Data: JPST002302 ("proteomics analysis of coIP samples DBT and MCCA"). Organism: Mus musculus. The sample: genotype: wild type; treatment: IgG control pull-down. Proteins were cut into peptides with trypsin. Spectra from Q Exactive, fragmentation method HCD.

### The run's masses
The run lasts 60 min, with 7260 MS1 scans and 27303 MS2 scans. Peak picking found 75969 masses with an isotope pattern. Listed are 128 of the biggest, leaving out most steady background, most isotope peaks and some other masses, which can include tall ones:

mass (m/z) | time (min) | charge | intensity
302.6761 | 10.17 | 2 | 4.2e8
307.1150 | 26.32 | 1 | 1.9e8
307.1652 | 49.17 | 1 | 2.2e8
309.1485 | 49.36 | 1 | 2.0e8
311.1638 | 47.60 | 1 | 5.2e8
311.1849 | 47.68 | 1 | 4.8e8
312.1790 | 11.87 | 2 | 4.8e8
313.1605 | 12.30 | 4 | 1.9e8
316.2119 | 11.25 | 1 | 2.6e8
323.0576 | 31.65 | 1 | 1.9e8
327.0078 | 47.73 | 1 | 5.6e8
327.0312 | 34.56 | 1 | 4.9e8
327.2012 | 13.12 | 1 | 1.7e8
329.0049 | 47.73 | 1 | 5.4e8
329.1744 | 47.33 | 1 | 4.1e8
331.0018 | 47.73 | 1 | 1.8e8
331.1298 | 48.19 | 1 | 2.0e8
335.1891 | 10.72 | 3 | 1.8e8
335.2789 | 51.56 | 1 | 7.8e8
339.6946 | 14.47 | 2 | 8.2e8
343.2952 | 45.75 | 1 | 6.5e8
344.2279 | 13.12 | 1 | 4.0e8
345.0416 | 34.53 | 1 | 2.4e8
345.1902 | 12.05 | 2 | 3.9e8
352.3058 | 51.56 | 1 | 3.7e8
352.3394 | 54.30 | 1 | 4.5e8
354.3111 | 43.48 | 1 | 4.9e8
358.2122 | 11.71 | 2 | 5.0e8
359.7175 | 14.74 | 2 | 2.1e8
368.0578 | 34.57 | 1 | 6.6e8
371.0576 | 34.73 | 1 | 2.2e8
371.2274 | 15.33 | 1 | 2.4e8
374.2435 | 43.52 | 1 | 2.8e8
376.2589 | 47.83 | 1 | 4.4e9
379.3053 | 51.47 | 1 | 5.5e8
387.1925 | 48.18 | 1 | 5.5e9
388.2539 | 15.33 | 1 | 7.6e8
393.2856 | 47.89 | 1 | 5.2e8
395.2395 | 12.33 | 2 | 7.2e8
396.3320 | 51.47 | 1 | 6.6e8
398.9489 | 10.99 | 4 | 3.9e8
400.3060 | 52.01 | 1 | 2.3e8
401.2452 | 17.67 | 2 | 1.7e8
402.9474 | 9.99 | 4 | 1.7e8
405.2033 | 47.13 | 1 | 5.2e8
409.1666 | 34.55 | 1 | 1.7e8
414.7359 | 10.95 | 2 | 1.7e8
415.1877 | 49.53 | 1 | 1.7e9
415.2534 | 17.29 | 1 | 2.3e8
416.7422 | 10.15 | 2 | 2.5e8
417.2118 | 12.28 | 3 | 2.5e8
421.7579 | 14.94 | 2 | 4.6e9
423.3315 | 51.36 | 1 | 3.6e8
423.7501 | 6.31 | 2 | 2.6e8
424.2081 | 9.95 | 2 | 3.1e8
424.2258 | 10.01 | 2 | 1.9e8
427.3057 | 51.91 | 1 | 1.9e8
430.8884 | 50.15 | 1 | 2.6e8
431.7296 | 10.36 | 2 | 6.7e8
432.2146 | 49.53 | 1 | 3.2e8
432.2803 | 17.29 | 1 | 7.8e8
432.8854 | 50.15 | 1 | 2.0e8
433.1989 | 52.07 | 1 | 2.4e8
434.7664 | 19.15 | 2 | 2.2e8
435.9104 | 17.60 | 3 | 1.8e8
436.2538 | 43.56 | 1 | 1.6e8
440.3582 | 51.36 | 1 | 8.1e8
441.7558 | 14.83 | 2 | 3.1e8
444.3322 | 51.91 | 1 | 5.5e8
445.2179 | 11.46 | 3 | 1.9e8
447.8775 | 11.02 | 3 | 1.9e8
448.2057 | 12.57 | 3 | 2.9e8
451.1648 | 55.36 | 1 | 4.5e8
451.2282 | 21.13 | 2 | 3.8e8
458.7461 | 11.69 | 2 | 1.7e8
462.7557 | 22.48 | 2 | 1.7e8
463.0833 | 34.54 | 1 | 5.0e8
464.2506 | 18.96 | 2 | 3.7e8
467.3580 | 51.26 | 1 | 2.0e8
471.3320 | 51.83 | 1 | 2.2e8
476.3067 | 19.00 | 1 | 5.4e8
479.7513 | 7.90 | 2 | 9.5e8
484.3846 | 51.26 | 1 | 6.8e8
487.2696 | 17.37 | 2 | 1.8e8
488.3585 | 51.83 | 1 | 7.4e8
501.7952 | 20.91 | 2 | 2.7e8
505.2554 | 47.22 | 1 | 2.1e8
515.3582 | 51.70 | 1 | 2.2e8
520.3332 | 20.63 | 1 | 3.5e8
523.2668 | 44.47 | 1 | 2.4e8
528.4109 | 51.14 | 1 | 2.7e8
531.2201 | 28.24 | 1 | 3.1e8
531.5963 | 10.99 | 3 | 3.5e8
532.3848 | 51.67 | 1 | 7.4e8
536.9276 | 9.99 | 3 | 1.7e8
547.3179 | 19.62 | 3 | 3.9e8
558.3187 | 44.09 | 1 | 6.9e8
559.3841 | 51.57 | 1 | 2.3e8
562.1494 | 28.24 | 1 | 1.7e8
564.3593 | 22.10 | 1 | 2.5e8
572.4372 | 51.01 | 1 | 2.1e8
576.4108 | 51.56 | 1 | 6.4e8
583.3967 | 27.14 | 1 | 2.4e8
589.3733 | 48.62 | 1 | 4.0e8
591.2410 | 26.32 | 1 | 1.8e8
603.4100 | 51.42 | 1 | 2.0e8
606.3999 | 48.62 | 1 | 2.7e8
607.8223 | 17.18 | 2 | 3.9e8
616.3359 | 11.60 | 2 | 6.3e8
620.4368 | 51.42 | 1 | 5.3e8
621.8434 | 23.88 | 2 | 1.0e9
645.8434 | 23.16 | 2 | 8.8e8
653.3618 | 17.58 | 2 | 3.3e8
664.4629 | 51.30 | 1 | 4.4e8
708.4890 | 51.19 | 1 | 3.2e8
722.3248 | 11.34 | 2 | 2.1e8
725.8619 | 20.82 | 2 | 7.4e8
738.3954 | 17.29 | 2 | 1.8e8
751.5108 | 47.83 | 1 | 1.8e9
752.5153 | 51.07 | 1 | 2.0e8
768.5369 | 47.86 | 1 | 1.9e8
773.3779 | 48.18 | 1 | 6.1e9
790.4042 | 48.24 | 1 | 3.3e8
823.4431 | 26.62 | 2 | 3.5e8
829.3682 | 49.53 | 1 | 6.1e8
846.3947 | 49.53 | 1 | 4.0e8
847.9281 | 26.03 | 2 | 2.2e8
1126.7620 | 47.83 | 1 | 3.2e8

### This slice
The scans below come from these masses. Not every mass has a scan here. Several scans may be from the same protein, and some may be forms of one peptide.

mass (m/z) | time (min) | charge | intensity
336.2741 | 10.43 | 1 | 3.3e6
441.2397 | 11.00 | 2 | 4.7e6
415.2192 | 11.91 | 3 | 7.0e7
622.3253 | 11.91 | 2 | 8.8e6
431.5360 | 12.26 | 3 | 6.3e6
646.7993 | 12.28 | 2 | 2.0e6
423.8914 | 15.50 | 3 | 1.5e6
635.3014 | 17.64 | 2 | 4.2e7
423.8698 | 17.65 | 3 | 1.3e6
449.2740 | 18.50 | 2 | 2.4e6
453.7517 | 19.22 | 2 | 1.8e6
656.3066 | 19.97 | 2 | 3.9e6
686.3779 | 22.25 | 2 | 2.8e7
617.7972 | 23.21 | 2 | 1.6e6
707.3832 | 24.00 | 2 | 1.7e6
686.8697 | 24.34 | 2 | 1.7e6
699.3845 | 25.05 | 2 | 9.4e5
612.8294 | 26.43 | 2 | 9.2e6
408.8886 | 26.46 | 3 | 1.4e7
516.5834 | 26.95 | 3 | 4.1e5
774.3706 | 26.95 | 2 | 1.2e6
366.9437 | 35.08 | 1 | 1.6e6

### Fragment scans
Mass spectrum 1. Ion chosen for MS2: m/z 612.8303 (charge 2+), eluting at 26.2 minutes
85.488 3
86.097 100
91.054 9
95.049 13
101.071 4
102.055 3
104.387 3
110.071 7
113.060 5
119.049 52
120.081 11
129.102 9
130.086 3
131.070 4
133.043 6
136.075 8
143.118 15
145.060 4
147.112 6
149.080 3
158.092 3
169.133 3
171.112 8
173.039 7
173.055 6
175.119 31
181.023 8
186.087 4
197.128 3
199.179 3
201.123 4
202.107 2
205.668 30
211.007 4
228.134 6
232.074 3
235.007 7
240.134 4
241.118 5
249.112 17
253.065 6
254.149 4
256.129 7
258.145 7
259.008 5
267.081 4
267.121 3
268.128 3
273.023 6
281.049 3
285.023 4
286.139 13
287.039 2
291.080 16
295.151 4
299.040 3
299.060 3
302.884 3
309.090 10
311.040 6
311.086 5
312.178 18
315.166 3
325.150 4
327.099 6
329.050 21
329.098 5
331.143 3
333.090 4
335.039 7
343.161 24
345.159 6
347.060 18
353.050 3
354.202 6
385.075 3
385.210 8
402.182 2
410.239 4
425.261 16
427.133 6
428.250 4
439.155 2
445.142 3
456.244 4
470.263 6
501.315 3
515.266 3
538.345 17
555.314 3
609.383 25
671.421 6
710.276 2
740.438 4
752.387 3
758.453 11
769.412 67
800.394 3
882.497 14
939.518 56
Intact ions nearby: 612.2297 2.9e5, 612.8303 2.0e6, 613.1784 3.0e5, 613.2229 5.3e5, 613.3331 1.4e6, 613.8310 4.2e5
Identified fragments: 86.10 (L/I immonium), 110.07 (H immonium), 133.04 (C(cam) immonium), 143.12 (int. GL-CO), 145.06 (a2), 158.09 (y1-NH3), 171.11 (int. GL), 173.06 (b2), 175.12 (y1), 228.13 (int. GLG), 232.07 (int. C[Carbamidomethyl]A), 258.15 (a3), 268.13 (b3-H2O), 286.14 (b3), 295.15 (y2-NH3), 312.18 (y2), 315.17 (a4), 325.15 (b4-H2O), 331.14 (int. GLC[Carbamidomethyl]), 343.16 (b4), 345.16 (int. LC[Carbamidomethyl]A), 385.21 (y6++), 402.18 (int. GLC[Carbamidomethyl]A), 425.26 (y3), 428.25 (a5), 456.24 (b5), 470.26 (y8++), 538.35 (y4), 555.31 (y10++), 609.38 (y5), 752.39 (y6-NH3), 769.41 (y6), 800.39 (b8), 882.50 (y7), 939.52 (y8)
Likeliest peptide: DGLGLC[Carbamidomethyl]ALIHR (prob. 0.99)

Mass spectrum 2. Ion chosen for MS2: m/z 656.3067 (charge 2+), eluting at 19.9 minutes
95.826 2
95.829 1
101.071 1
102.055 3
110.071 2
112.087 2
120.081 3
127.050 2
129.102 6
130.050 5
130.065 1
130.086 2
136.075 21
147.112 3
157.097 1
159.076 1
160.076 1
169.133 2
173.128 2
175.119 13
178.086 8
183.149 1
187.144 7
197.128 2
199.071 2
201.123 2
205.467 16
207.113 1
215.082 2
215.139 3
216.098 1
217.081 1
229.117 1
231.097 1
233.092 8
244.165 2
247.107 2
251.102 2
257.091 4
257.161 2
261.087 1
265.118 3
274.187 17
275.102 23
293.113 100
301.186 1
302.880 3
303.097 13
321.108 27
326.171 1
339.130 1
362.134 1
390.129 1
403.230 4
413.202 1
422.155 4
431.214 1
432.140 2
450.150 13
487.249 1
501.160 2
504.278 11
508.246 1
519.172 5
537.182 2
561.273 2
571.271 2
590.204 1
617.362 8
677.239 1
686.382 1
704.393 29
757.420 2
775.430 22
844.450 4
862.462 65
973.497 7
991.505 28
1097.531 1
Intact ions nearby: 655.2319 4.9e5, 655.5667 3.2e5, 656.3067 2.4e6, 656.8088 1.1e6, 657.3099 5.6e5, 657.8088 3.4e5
Identified fragments: 102.06 (E immonium), 112.09 (R-NH3 immonium), 130.05 (a1), 136.08 (Y immonium), 159.08 (int. SA), 173.13 (int. SL-CO), 175.12 (y1), 187.14 (int. LT-CO), 197.13 (int. LT-H2O), 199.07 (int. ES-H2O), 201.12 (int. SL), 215.14 (int. LT), 217.08 (int. ES), 229.12 (int. EV), 231.10 (int. TE), 257.16 (y2-NH3), 274.19 (y2), 293.11 (a2), 303.10 (b2-H2O), 321.11 (b2), 403.23 (y3), 422.16 (a3), 431.21 (int. SLTE), 432.14 (b3-H2O), 450.15 (b3), 487.25 (y4-NH3), 504.28 (y4), 519.17 (b4-H2O), 537.18 (b4), 590.20 (b5-H2O), 617.36 (y5), 677.24 (b6-H2O), 686.38 (y6-H2O), 704.39 (y6), 757.42 (y7-H2O), 775.43 (y7), 844.45 (y8-H2O), 862.46 (y8), 973.50 (y9-H2O), 991.51 (y9)
Likeliest peptide: [Acetyl]-DYESASLTEVR (prob. 0.80); or none of these (prob. 0.20)

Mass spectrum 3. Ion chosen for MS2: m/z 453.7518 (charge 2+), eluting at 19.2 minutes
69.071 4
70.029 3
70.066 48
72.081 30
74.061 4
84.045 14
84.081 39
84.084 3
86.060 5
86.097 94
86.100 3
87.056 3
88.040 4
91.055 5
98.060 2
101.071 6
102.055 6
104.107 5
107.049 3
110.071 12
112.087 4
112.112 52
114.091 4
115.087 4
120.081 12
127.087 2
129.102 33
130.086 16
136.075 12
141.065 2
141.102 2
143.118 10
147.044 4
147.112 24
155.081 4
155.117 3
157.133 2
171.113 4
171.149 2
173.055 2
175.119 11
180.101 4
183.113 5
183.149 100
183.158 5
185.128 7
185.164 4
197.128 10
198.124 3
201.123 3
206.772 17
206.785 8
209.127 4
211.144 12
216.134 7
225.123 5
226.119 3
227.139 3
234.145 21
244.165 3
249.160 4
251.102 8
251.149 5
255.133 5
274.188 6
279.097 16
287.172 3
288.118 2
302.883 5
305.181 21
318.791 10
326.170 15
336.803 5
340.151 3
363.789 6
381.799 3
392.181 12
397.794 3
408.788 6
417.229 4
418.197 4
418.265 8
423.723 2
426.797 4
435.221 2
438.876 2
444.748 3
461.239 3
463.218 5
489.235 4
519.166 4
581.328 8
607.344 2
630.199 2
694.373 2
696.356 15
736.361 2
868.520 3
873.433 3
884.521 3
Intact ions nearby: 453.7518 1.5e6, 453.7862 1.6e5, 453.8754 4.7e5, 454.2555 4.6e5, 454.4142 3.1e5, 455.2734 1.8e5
Identified fragments: 70.07 (a1), 84.08 (K-NH3 immonium), 86.10 (L/I immonium), 88.04 (D immonium), 98.06 (b1), 129.10 (y1-H2O), 130.09 (y1-NH3), 136.08 (Y immonium), 147.11 (y1), 157.13 (int. IA-CO), 183.15 (a2), 185.13 (int. IA), 201.12 (y4-NH3++), 211.14 (b2), 216.13 (y2-H2O), 234.15 (y2), 251.10 (int. DY-CO), 279.10 (int. DY), 287.17 (y3-H2O), 305.18 (y3), 326.17 (b3), 392.18 (int. LDY), 418.27 (y4), 435.22 (int. YIAS), 444.75 (precursor-H2O++), 461.24 (a4), 463.22 (int. DYIA), 489.24 (b4), 581.33 (y5), 696.36 (y6)
Likeliest peptide: [Delta:H(2)C(2)]-ALDYIASK (prob. 0.90)

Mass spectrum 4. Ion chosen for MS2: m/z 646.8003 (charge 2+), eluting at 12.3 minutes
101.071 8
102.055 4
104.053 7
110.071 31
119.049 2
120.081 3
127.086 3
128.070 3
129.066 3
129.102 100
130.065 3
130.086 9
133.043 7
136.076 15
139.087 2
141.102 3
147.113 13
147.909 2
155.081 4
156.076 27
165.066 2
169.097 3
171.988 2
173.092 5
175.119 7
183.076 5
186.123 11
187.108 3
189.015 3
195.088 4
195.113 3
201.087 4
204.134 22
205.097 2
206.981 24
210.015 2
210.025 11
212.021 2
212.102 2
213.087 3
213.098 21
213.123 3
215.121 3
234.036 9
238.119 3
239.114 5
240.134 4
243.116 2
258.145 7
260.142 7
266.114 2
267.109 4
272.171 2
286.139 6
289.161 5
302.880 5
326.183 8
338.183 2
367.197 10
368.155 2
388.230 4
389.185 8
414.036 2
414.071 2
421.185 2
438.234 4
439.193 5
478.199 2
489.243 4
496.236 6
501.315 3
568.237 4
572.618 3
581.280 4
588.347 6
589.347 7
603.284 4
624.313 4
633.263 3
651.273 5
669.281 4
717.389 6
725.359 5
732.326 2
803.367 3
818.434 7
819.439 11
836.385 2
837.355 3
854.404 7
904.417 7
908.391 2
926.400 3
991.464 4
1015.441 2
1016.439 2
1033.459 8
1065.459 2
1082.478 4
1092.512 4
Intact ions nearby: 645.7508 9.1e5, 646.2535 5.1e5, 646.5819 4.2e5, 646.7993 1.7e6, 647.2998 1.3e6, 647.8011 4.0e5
Identified fragments: 102.06 (E immonium), 110.07 (H immonium), 129.10 (y1-H2O), 130.09 (y1-NH3), 136.08 (Y immonium), 147.11 (y1), 173.09 (a2), 183.08 (b2-H2O), 186.12 (y2-H2O), 187.11 (y2-NH3), 201.09 (b2), 204.13 (y2), 367.20 (y3), 368.16 (int. THE), 421.19 (b4-H2O), 438.23 (y4), 439.19 (b4), 496.24 (y8++), 568.24 (b5), 624.31 (y5), 651.27 (b6-H2O), 669.28 (b6), 725.36 (y6), 836.39 (y7-H2O), 837.36 (b7-H2O), 854.40 (y7), 908.39 (b8-H2O), 926.40 (b8), 991.46 (y8), 1092.51 (y9)
Likeliest peptide: [Acetyl]-ASTHETWAYGK (prob. 0.90)

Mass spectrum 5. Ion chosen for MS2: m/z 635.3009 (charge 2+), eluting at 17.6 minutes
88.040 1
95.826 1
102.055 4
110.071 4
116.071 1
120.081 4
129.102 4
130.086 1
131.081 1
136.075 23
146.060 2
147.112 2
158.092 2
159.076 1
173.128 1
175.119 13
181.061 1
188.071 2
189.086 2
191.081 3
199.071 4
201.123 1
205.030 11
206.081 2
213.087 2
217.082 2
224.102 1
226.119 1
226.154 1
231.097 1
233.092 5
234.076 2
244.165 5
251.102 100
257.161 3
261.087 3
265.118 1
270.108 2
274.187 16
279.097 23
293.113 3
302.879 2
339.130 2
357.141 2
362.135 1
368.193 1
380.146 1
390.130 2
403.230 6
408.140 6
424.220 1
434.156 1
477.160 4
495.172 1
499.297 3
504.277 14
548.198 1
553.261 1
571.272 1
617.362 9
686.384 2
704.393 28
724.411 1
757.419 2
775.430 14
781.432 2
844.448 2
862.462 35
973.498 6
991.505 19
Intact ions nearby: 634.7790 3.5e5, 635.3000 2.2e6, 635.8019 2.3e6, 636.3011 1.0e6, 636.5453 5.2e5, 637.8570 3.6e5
Identified fragments: 88.04 (a1), 102.06 (E immonium), 131.08 (int. SA-CO), 136.08 (Y immonium), 158.09 (y1-NH3), 159.08 (int. SA), 173.13 (int. SL-CO), 175.12 (y1), 189.09 (int. ES-CO), 199.07 (int. ES-H2O), 201.12 (int. SL), 213.09 (int. TE-H2O), 217.08 (int. ES), 231.10 (int. TE), 251.10 (a2), 257.16 (y2-NH3), 261.09 (b2-H2O), 265.12 (int. YE-CO), 274.19 (y2), 279.10 (b2), 293.11 (int. YE), 380.15 (a3), 390.13 (b3-H2O), 403.23 (y3), 408.14 (b3), 477.16 (b4-H2O), 495.17 (b4), 504.28 (y4), 548.20 (b5-H2O), 617.36 (y5), 686.38 (y6-H2O), 704.39 (y6), 757.42 (y7-H2O), 775.43 (y7), 844.45 (y8-H2O), 862.46 (y8), 973.50 (y9-H2O), 991.51 (y9)
Likeliest peptide: DYESASLTEVR (prob. 0.99)

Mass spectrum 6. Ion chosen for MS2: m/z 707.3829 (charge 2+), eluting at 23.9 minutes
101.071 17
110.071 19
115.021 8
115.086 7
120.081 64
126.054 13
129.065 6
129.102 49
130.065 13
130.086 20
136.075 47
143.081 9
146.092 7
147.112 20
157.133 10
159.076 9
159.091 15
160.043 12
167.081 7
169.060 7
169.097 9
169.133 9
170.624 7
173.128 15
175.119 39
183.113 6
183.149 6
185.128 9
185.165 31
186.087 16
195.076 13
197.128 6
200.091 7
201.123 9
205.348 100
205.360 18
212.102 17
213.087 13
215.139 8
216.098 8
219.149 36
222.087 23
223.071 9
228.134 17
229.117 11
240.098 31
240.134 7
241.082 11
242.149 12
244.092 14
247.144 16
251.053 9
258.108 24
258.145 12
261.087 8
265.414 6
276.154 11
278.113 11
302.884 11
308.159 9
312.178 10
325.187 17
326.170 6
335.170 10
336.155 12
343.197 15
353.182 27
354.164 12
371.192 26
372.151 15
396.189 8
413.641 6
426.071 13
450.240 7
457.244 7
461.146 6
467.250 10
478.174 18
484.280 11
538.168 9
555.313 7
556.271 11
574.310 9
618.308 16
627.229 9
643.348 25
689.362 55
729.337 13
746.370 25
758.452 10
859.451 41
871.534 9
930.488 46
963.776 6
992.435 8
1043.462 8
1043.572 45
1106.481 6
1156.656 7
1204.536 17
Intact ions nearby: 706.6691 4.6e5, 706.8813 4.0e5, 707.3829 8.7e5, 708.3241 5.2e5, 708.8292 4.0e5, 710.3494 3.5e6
Identified fragments: 101.07 (Q immonium), 129.10 (y1-H2O), 130.09 (y1-NH3), 143.08 (a1), 147.11 (y1), 240.10 (b2-H2O), 241.08 (b2-NH3), 258.11 (b2), 258.15 (y2-H2O), 276.15 (y2), 343.20 (a3), 353.18 (b3-H2O), 354.16 (b3-NH3), 371.19 (b3), 372.15 (int. QNE), 467.25 (b4-NH3), 484.28 (b4), 555.31 (b5), 618.31 (y5), 729.34 (y6-NH3), 746.37 (y6), 859.45 (y7), 930.49 (y8), 1043.57 (y9), 1156.66 (y10)
Likeliest peptide: [Acetyl]-QSILAIQNEVEK (prob. 0.70); or none of these (prob. 0.30)

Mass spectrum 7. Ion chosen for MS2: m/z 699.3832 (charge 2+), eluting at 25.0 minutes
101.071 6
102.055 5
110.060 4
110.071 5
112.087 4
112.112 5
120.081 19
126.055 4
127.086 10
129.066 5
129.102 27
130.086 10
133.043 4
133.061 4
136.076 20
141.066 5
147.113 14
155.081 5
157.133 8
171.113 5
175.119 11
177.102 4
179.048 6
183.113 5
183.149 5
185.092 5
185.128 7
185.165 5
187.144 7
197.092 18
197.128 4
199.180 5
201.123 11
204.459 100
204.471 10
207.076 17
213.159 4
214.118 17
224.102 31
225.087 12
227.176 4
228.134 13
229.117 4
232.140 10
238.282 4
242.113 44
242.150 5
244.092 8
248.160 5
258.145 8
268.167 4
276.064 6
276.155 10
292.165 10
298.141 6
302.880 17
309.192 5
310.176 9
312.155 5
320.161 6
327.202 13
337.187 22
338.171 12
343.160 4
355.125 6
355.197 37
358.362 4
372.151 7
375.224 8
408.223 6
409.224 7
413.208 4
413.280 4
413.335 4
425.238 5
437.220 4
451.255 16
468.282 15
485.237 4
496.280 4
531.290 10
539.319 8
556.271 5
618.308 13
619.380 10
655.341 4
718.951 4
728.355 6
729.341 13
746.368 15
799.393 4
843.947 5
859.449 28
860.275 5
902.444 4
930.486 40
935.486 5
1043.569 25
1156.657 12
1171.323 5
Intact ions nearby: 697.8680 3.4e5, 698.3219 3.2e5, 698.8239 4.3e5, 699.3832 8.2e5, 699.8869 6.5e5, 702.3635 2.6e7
Identified fragments: 101.07 (Q immonium), 102.06 (E immonium), 127.09 (a1), 129.10 (y1-H2O), 130.09 (y1-NH3), 147.11 (y1), 155.08 (b1), 157.13 (int. LA-CO), 183.11 (int. SI-H2O), 185.13 (int. LA), 199.18 (int. IL-CO), 201.12 (int. SI), 214.12 (a2), 224.10 (b2-H2O), 225.09 (b2-NH3), 227.18 (int. IL), 229.12 (int. EV), 242.11 (b2), 242.15 (int. IQ), 244.09 (int. NE), 258.15 (y2-H2O), 276.16 (y2), 327.20 (a3), 337.19 (b3-H2O), 338.17 (b3-NH3), 343.16 (int. NEV), 355.20 (b3), 372.15 (int. QNE), 375.22 (y3), 451.26 (b4-NH3), 468.28 (b4), 485.24 (int. IQNE), 539.32 (b5), 618.31 (y5), 728.36 (y6-H2O), 729.34 (y6-NH3), 746.37 (y6), 859.45 (y7), 930.49 (y8), 1043.57 (y9), 1156.66 (y10)
Likeliest peptide: [Delta:H(2)C(2)]-QSILAIQNEVEK (prob. 0.90)

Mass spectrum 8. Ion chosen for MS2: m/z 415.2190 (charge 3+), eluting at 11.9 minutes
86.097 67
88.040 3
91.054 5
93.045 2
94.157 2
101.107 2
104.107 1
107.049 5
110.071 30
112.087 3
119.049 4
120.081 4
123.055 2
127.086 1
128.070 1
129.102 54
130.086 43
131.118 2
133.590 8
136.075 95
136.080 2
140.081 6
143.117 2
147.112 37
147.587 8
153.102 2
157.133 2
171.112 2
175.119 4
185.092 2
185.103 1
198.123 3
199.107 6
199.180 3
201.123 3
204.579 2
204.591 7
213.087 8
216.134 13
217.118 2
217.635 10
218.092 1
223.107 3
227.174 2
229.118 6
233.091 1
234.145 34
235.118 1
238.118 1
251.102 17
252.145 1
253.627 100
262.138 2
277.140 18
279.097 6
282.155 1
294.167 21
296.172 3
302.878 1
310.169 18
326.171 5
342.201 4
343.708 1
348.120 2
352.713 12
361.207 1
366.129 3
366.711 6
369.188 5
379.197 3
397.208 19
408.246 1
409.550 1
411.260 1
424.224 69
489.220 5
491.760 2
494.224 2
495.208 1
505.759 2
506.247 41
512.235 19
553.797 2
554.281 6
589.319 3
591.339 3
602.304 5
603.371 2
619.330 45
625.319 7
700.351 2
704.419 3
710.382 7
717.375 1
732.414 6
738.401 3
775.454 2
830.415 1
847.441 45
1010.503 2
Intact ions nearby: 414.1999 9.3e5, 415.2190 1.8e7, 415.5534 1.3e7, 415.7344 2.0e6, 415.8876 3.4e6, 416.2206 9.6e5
Identified fragments: 86.10 (L/I immonium), 88.04 (D immonium), 101.11 (K immonium), 110.07 (H immonium), 112.09 (R-NH3 immonium), 129.10 (y1-H2O), 130.09 (y1-NH3), 136.08 (Y immonium), 147.11 (y1), 147.59 (b2++), 185.09 (int. PD-CO), 199.11 (y3++), 199.18 (int. LI-CO), 201.12 (int. DL-CO), 213.09 (int. PD), 216.13 (y2-H2O), 217.12 (y2-NH3), 223.11 (int. YS-CO), 227.17 (int. LI), 229.12 (int. DL), 233.09 (int. YS-H2O), 234.15 (y2), 251.10 (int. YS), 253.63 (b4++), 277.14 (b2-NH3), 279.10 (int. DY), 294.17 (b2), 310.17 (b5++), 326.17 (int. PDL), 342.20 (int. DLI), 348.12 (int. DYS-H2O), 366.13 (int. DYS), 366.71 (b6++), 369.19 (int. RPD), 379.20 (y3-H2O), 397.21 (y3), 424.22 (b7++), 489.22 (b4-NH3), 494.22 (y4-H2O), 495.21 (y4-NH3), 505.76 (b8++), 506.25 (b4), 512.24 (y4), 553.80 (y9++), 554.28 (int. PDLID), 591.34 (a5), 602.30 (b5-NH3), 619.33 (b5), 625.32 (y5), 704.42 (a6), 732.41 (b6), 738.40 (y6), 830.42 (b7-NH3), 847.44 (b7), 1010.50 (b8)
Likeliest peptide: HRPDLIDYSK (prob. 0.99)

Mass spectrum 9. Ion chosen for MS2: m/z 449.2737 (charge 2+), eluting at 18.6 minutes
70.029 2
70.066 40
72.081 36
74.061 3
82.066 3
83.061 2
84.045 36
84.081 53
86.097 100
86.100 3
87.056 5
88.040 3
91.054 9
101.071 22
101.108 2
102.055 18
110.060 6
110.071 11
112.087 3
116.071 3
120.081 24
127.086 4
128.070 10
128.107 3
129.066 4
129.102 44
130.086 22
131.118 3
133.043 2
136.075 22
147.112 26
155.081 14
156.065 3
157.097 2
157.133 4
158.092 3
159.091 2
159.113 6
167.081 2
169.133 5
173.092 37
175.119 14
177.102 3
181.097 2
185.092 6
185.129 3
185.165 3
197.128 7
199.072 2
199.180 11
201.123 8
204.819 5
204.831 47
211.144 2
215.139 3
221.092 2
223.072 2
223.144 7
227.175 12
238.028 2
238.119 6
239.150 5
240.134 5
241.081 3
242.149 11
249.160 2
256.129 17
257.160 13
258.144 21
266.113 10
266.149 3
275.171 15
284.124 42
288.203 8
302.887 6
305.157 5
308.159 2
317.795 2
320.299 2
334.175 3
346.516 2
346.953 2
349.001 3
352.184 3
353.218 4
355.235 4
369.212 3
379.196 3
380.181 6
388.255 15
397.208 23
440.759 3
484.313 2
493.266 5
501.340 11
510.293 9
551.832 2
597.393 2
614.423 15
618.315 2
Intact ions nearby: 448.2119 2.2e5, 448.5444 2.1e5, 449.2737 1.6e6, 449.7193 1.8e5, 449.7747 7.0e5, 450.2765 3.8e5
Identified fragments: 84.05 (E-H2O immonium), 84.08 (K-NH3 immonium), 86.10 (L/I immonium), 101.07 (Q immonium), 101.11 (K immonium), 102.06 (E immonium), 128.07 (a1), 129.10 (y1-H2O), 130.09 (y1-NH3), 147.11 (y1), 156.07 (b1), 256.13 (a2), 257.16 (y2-H2O), 258.14 (y2-NH3), 266.11 (b2-H2O), 275.17 (y2), 284.12 (b2), 355.24 (int. QIL), 369.21 (a3), 379.20 (b3-H2O), 380.18 (b3-NH3), 388.26 (y3), 397.21 (b3), 440.76 (precursor-NH3++), 484.31 (y4-NH3), 493.27 (b4-NH3), 501.34 (y4), 510.29 (b4), 597.39 (y5-NH3), 614.42 (y5)
Likeliest peptide: [Delta:H(2)C(2)]-EQILLQK (prob. 0.85); or none of these (prob. 0.15)

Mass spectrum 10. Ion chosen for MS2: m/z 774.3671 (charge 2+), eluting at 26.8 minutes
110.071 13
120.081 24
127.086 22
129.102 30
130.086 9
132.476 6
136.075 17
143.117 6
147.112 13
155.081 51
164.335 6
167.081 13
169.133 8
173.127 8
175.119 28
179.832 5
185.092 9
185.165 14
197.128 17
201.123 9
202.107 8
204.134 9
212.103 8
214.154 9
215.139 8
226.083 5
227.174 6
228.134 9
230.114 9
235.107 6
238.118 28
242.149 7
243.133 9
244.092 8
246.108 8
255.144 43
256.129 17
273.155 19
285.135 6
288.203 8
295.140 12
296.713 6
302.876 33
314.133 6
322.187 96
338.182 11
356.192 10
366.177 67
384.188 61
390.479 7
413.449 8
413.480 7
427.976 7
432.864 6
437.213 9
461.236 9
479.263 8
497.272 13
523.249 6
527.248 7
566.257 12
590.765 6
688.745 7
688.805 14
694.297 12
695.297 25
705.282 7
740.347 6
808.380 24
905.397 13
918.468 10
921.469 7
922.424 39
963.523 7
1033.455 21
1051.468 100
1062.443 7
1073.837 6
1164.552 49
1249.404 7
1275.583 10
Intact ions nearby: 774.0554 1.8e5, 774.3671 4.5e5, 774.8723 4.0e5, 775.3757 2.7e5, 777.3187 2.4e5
Identified fragments: 120.08 (F immonium), 127.09 (a2), 155.08 (b2), 175.12 (y1), 212.10 (int. TQ-H2O), 214.15 (int. QI-CO), 215.14 (int. IE-CO), 226.08 (int. EN-H2O), 228.13 (a3), 230.11 (int. TQ), 238.12 (b3-H2O), 242.15 (int. QI), 243.13 (int. IE), 244.09 (int. EN), 256.13 (b3), 322.19 (y2), 356.19 (a4), 366.18 (b4-H2O), 384.19 (b4), 437.21 (y3), 479.26 (b5-H2O), 497.27 (b5), 566.26 (y4), 695.30 (y5), 808.38 (y6), 905.40 (y7-NH3), 922.42 (y7), 1033.46 (y8-H2O), 1051.47 (y8), 1164.55 (y9), 1275.58 (y10-NH3)
Likeliest peptide: [Delta:H(2)C(2)]-AGTQIENIEEDFR (prob. 0.90)

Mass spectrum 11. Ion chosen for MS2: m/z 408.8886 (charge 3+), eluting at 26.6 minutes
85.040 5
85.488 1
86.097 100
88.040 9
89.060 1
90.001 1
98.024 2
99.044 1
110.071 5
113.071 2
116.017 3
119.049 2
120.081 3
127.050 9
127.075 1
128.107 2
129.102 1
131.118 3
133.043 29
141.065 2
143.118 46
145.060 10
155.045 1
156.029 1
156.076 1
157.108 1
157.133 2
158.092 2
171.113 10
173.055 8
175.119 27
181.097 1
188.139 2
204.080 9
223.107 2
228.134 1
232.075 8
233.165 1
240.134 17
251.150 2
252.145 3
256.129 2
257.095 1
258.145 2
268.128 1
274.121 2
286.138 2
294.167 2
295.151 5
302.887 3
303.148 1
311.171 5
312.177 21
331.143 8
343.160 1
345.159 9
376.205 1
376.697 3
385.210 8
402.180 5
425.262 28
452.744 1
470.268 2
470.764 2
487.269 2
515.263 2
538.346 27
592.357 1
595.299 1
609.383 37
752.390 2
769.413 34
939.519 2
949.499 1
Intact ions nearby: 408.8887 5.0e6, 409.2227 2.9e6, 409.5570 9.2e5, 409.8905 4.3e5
The same neutral mass as scan 1, at another charge and at about the same time. Recurring here: that scan's y2, y3, y4, y5, y6, y6++, y8 and y8++.
Identified fragments: 86.10 (L/I immonium), 88.04 (a1), 110.07 (H immonium), 133.04 (C(cam) immonium), 143.12 (int. GL-CO), 145.06 (a2), 155.05 (b2-H2O), 157.11 (y1-H2O), 158.09 (y1-NH3), 171.11 (int. GL), 173.06 (b2), 175.12 (y1), 204.08 (int. C[Carbamidomethyl]A-CO), 228.13 (int. GLG), 232.08 (int. C[Carbamidomethyl]A), 251.15 (int. IH), 258.15 (a3), 268.13 (b3-H2O), 274.12 (int. LC[Carbamidomethyl]), 286.14 (b3), 294.17 (y2-H2O), 295.15 (y2-NH3), 312.18 (y2), 331.14 (int. GLC[Carbamidomethyl]), 343.16 (b4), 345.16 (int. LC[Carbamidomethyl]A), 376.70 (y6-NH3++), 385.21 (y6++), 402.18 (int. GLC[Carbamidomethyl]A), 425.26 (y3), 470.27 (y8++), 538.35 (y4), 592.36 (y5-NH3), 609.38 (y5), 752.39 (y6-NH3), 769.41 (y6), 939.52 (y8)
Likeliest peptide: DGLGLC[Carbamidomethyl]ALIHR (prob. 0.99)

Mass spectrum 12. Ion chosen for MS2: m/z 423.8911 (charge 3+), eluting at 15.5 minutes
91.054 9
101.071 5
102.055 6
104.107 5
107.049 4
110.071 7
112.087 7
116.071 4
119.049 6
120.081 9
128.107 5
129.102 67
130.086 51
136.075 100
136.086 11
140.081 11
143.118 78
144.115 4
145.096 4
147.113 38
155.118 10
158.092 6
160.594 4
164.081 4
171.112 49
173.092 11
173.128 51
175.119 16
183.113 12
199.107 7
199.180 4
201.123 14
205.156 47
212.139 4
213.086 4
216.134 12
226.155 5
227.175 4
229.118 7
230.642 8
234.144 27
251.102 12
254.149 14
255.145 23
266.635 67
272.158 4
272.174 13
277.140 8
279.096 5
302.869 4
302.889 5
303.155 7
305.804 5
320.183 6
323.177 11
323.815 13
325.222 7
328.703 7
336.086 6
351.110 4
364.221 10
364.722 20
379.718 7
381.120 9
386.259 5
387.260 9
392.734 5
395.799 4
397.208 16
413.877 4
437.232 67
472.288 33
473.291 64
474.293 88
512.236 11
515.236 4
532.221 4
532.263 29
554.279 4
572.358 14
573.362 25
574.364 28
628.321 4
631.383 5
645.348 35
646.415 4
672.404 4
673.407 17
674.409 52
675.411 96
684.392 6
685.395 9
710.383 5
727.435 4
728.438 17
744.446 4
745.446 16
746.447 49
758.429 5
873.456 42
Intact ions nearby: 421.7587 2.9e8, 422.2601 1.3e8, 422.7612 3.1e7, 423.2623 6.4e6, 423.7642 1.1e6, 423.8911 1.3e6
Relative to scan 8, the neutral mass is about 26.02 Da heavier. Recurring here: that scan's y1, y2, y3, y3++ and y4. Moved by the same mass, divided by the ion's charge: that scan's b2 to 320.18, b2++ to 160.59, b4 to 532.26, b4++ to 266.64, b5 to 645.35.
Identified fragments: 110.07 (H immonium), 112.09 (R-NH3 immonium), 129.10 (y1-H2O), 130.09 (y1-NH3), 136.08 (Y immonium), 136.09 (a1), 147.11 (y1), 160.59 (b2++), 164.08 (b1), 199.11 (y3++), 216.13 (y2-H2O), 234.14 (y2), 266.64 (b4++), 303.16 (b2-NH3), 320.18 (b2), 323.18 (b5++), 379.72 (b6++), 397.21 (y3), 437.23 (b7++), 512.24 (y4), 515.24 (b4-NH3), 532.26 (b4), 554.28 (int. PDLID), 628.32 (b5-NH3), 645.35 (b5), 758.43 (b6), 873.46 (b7)
Likeliest peptide: [Delta:H(2)C(2)]-HRPDLIDYSK (prob. 0.80); or none of these (prob. 0.20)

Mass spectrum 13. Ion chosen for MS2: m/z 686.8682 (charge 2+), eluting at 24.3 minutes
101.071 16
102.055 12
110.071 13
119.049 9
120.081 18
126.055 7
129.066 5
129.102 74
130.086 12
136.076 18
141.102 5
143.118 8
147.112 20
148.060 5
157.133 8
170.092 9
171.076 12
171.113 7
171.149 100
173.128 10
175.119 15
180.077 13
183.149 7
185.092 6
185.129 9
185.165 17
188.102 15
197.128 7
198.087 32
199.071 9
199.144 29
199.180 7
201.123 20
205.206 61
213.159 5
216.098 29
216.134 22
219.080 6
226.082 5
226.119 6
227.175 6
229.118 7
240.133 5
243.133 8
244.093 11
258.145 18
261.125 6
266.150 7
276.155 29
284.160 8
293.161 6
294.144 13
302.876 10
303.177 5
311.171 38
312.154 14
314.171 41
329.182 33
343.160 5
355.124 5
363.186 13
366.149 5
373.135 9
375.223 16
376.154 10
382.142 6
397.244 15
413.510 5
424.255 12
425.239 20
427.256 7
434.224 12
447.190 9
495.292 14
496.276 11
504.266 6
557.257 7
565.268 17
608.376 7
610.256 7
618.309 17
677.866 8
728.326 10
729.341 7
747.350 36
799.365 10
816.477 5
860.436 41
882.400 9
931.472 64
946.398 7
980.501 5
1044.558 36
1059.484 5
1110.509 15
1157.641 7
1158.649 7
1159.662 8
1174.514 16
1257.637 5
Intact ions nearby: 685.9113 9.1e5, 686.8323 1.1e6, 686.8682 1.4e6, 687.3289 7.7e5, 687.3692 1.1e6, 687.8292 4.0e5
Against scan 7, the neutral mass is about 25.03 Da lighter. Shared peaks include scan 7's y1, y2, y3 and y5.
Identified fragments: 101.07 (a1), 102.06 (E immonium), 129.10 (y1-H2O), 130.09 (y1-NH3), 147.11 (y1), 188.10 (a2), 198.09 (b2-H2O), 199.07 (b2-NH3), 216.10 (b2), 258.15 (y2-H2O), 276.16 (y2), 311.17 (b3-H2O), 312.15 (b3-NH3), 314.17 (int. AIQ[Deamidated]), 329.18 (b3), 343.16 (int. NEV), 355.12 (int. Q[Deamidated]NE-H2O), 373.14 (int. Q[Deamidated]NE), 375.22 (y3), 424.26 (b4-H2O), 425.24 (b4-NH3), 427.26 (int. LAIQ[Deamidated]), 495.29 (b5-H2O), 496.28 (b5-NH3), 504.27 (y4), 608.38 (b6-H2O), 618.31 (y5), 677.87 (precursor-H2O++), 729.34 (y6-H2O), 747.35 (y6), 860.44 (y7), 931.47 (y8), 980.50 (b9-H2O), 1044.56 (y9), 1157.64 (y10), 1158.65 (y10 13C), 1159.66 (y10 13C2)
Likeliest peptide: QSILAIQ[Deamidated]NEVEK (prob. 0.98)

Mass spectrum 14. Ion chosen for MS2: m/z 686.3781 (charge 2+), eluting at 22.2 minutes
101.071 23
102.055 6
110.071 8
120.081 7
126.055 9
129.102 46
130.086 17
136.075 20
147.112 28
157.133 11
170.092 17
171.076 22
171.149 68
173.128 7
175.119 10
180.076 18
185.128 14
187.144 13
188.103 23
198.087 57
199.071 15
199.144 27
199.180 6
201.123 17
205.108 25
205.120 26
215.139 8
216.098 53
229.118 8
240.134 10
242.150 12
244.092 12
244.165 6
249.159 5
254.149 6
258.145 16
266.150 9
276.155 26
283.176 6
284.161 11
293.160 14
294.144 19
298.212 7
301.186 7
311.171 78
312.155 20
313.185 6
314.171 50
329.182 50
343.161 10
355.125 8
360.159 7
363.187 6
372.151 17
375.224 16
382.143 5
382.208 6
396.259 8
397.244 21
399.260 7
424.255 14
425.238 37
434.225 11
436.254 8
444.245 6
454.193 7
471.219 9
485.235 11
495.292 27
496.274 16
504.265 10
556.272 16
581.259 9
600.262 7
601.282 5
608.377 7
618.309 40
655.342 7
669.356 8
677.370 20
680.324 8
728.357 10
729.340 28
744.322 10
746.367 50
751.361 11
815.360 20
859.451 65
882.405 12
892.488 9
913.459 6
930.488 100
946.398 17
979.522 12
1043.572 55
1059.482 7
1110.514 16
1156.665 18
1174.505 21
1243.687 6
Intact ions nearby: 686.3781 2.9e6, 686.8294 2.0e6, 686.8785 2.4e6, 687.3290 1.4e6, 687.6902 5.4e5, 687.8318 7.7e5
Compared with scan 13, the neutral mass is about 0.98 Da lighter. The peaks in common include scan 13's b2, b3, y1, y2, y3, y4 and y5. Moved by the same mass: that scan's y6 to 746.37, y7 to 859.45, y8 to 930.49, y9 to 1043.57, y10 to 1156.67.
Identified fragments: 101.07 (a1), 102.06 (E immonium), 129.10 (y1-H2O), 130.09 (y1-NH3), 147.11 (y1), 157.13 (int. LA-CO), 173.13 (int. SI-CO), 185.13 (int. LA), 188.10 (a2), 198.09 (b2-H2O), 199.07 (b2-NH3), 201.12 (int. SI), 216.10 (b2), 229.12 (int. EV), 242.15 (int. IQ), 244.09 (int. NE), 258.15 (y2-H2O), 276.16 (y2), 298.21 (int. ILA), 301.19 (a3), 311.17 (b3-H2O), 312.16 (b3-NH3), 313.19 (int. AIQ), 329.18 (b3), 343.16 (int. NEV), 372.15 (int. QNE), 375.22 (y3), 424.26 (b4-H2O), 425.24 (b4-NH3), 471.22 (int. QNEV), 485.24 (int. IQNE), 495.29 (b5-H2O), 496.27 (b5-NH3), 504.27 (y4), 601.28 (y5-NH3), 608.38 (b6-H2O), 618.31 (y5), 677.37 (precursor-H2O++), 728.36 (y6-H2O), 729.34 (y6-NH3), 746.37 (y6), 859.45 (y7), 913.46 (y8-NH3), 930.49 (y8), 979.52 (b9-H2O), 1043.57 (y9), 1156.67 (y10), 1243.69 (y11)
Likeliest peptide: QSILAIQNEVEK (prob. 0.99)

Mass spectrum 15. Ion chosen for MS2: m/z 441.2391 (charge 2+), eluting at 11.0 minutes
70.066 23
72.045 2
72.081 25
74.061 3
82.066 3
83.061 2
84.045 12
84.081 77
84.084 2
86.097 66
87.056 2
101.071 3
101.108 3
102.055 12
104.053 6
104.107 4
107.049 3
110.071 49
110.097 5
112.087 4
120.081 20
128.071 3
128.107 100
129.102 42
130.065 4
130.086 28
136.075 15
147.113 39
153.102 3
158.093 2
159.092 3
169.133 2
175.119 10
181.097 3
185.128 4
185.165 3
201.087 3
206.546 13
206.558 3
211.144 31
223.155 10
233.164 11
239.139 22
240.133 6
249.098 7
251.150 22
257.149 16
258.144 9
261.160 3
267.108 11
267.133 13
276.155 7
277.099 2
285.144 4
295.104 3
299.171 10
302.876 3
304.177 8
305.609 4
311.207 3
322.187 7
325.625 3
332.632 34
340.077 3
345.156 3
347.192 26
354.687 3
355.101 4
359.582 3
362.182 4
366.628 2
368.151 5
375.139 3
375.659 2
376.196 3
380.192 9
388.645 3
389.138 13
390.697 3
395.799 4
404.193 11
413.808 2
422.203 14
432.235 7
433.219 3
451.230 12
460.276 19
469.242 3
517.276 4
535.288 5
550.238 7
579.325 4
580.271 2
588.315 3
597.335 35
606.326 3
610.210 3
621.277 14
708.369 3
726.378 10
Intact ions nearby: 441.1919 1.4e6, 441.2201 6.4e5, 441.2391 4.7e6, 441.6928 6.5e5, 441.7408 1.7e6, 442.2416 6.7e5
Identified fragments: 84.05 (E-H2O immonium), 84.08 (K-NH3 immonium), 86.10 (L/I immonium), 101.11 (K immonium), 102.06 (E immonium), 110.07 (H immonium), 128.11 (a1), 129.10 (y1-H2O), 130.09 (y1-NH3), 147.11 (y1), 185.13 (int. LA), 201.09 (int. AE), 223.16 (int. HL-CO), 249.10 (int. EH-H2O), 251.15 (int. HL), 257.15 (a2), 258.14 (y2-H2O), 267.11 (int. EH), 267.13 (b2-H2O), 276.16 (y2), 285.14 (b2), 299.17 (y5++), 322.19 (int. HLA), 347.19 (y3), 354.69 (y6-H2O++), 362.18 (int. EHL-H2O), 380.19 (int. EHL), 404.19 (b3-H2O), 422.20 (b3), 432.24 (precursor-H2O++), 451.23 (int. EHLA), 460.28 (y4), 517.28 (b4-H2O), 535.29 (b4), 579.33 (y5-H2O), 588.32 (b5-H2O), 597.34 (y5), 606.33 (b5), 708.37 (y6-H2O), 726.38 (y6)
Likeliest peptide: [Acetyl]-LEHLAEK (prob. 0.85); or none of these (prob. 0.15)

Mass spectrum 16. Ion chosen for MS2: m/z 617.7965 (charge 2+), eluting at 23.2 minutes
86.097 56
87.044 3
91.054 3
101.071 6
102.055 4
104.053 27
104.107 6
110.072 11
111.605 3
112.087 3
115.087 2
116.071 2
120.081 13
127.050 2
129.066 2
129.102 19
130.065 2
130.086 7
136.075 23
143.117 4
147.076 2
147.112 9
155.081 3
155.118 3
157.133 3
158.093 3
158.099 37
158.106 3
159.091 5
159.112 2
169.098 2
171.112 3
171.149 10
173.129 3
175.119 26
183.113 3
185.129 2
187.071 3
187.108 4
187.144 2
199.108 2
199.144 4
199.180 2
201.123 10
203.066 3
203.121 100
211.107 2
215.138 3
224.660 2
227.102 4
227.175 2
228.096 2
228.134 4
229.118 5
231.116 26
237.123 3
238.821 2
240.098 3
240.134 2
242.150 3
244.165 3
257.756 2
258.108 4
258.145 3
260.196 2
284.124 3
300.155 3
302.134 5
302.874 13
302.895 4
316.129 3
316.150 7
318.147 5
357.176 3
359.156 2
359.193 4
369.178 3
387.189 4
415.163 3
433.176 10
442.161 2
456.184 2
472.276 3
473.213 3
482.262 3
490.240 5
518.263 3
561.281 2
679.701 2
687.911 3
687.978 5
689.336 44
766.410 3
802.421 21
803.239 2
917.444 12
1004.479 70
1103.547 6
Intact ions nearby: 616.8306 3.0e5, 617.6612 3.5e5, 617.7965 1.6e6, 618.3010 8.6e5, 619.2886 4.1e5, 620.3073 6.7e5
Identified fragments: 86.10 (L/I immonium), 101.07 (int. AG-CO), 104.05 (M immonium), 112.09 (R-NH3 immonium), 129.07 (int. AG), 157.13 (int. IA-CO), 158.09 (y1-NH3), 159.09 (W immonium), 159.11 (int. VS-CO), 169.10 (int. VS-H2O), 175.12 (y1), 185.13 (int. IA), 187.11 (int. VS), 201.12 (int. DI-CO), 203.07 (int. SD), 203.12 (a2), 229.12 (int. DI), 231.12 (b2), 242.15 (int. IAG), 284.12 (int. VSD-H2O), 300.16 (int. DIA), 302.13 (int. VSD), 316.13 (int. WQ[Deamidated]), 316.15 (int. SDI), 318.15 (b3), 357.18 (int. DIAG), 387.19 (int. SDIA), 415.16 (b4-H2O), 433.18 (b4), 473.21 (y3-NH3), 490.24 (y3), 561.28 (y4), 689.34 (y6), 802.42 (y7), 917.44 (y8), 1004.48 (y9), 1103.55 (y10)
Likeliest peptide: MVSDIAGAWQ[Deamidated]R (prob. 0.98)

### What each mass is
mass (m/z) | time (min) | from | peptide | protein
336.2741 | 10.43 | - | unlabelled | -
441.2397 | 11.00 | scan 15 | [Acetyl]-LEHLAEK | Actn2
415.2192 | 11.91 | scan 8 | HRPDLIDYSK | Actn2
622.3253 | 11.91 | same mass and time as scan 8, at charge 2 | HRPDLIDYSK | Actn2
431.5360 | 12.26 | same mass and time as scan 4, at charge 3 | [Acetyl]-ASTHETWAYGK | Actn2
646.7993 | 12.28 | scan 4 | [Acetyl]-ASTHETWAYGK | Actn2
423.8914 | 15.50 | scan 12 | [Delta:H(2)C(2)]-HRPDLIDYSK (uncertain) | Actn2, if the peptide is right
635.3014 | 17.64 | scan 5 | DYESASLTEVR | Actn2
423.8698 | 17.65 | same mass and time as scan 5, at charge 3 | DYESASLTEVR | Actn2
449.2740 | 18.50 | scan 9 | [Delta:H(2)C(2)]-EQILLQK | Actn2
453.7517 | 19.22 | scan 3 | [Delta:H(2)C(2)]-ALDYIASK | Actn2
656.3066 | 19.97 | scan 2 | [Acetyl]-DYESASLTEVR (uncertain) | Actn2, if the peptide is right
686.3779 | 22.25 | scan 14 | QSILAIQNEVEK | Actn2
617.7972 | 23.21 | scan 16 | MVSDIAGAWQ[Deamidated]R | Actn2
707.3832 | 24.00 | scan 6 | [Acetyl]-QSILAIQNEVEK (uncertain) | Actn2, if the peptide is right
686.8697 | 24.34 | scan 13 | QSILAIQ[Deamidated]NEVEK | Actn2
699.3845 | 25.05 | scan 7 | [Delta:H(2)C(2)]-QSILAIQNEVEK | Actn2
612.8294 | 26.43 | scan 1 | DGLGLC[Carbamidomethyl]ALIHR | Actn2
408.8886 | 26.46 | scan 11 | DGLGLC[Carbamidomethyl]ALIHR | Actn2
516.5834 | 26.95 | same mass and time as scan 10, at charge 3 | [Delta:H(2)C(2)]-AGTQIENIEEDFR | Actn2 (or a close relative)
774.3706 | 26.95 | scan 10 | [Delta:H(2)C(2)]-AGTQIENIEEDFR | Actn2 (or a close relative)
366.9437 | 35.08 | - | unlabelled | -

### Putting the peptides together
- Scans 1, 3, 4, 5, 7, 8, 9, 10, 11, 13, 14, 15 and 16: 10 peptides of Alpha-actinin-2 (Actn2, Q9JI91). These scans cover residues 55-67, 103-110, 182-202, 367-377, 399-405, 410-438 and 573-584 of its 894 residues. 1 of the peptides could also come from a close relative. Scans 2, 6 and 12 may belong here too.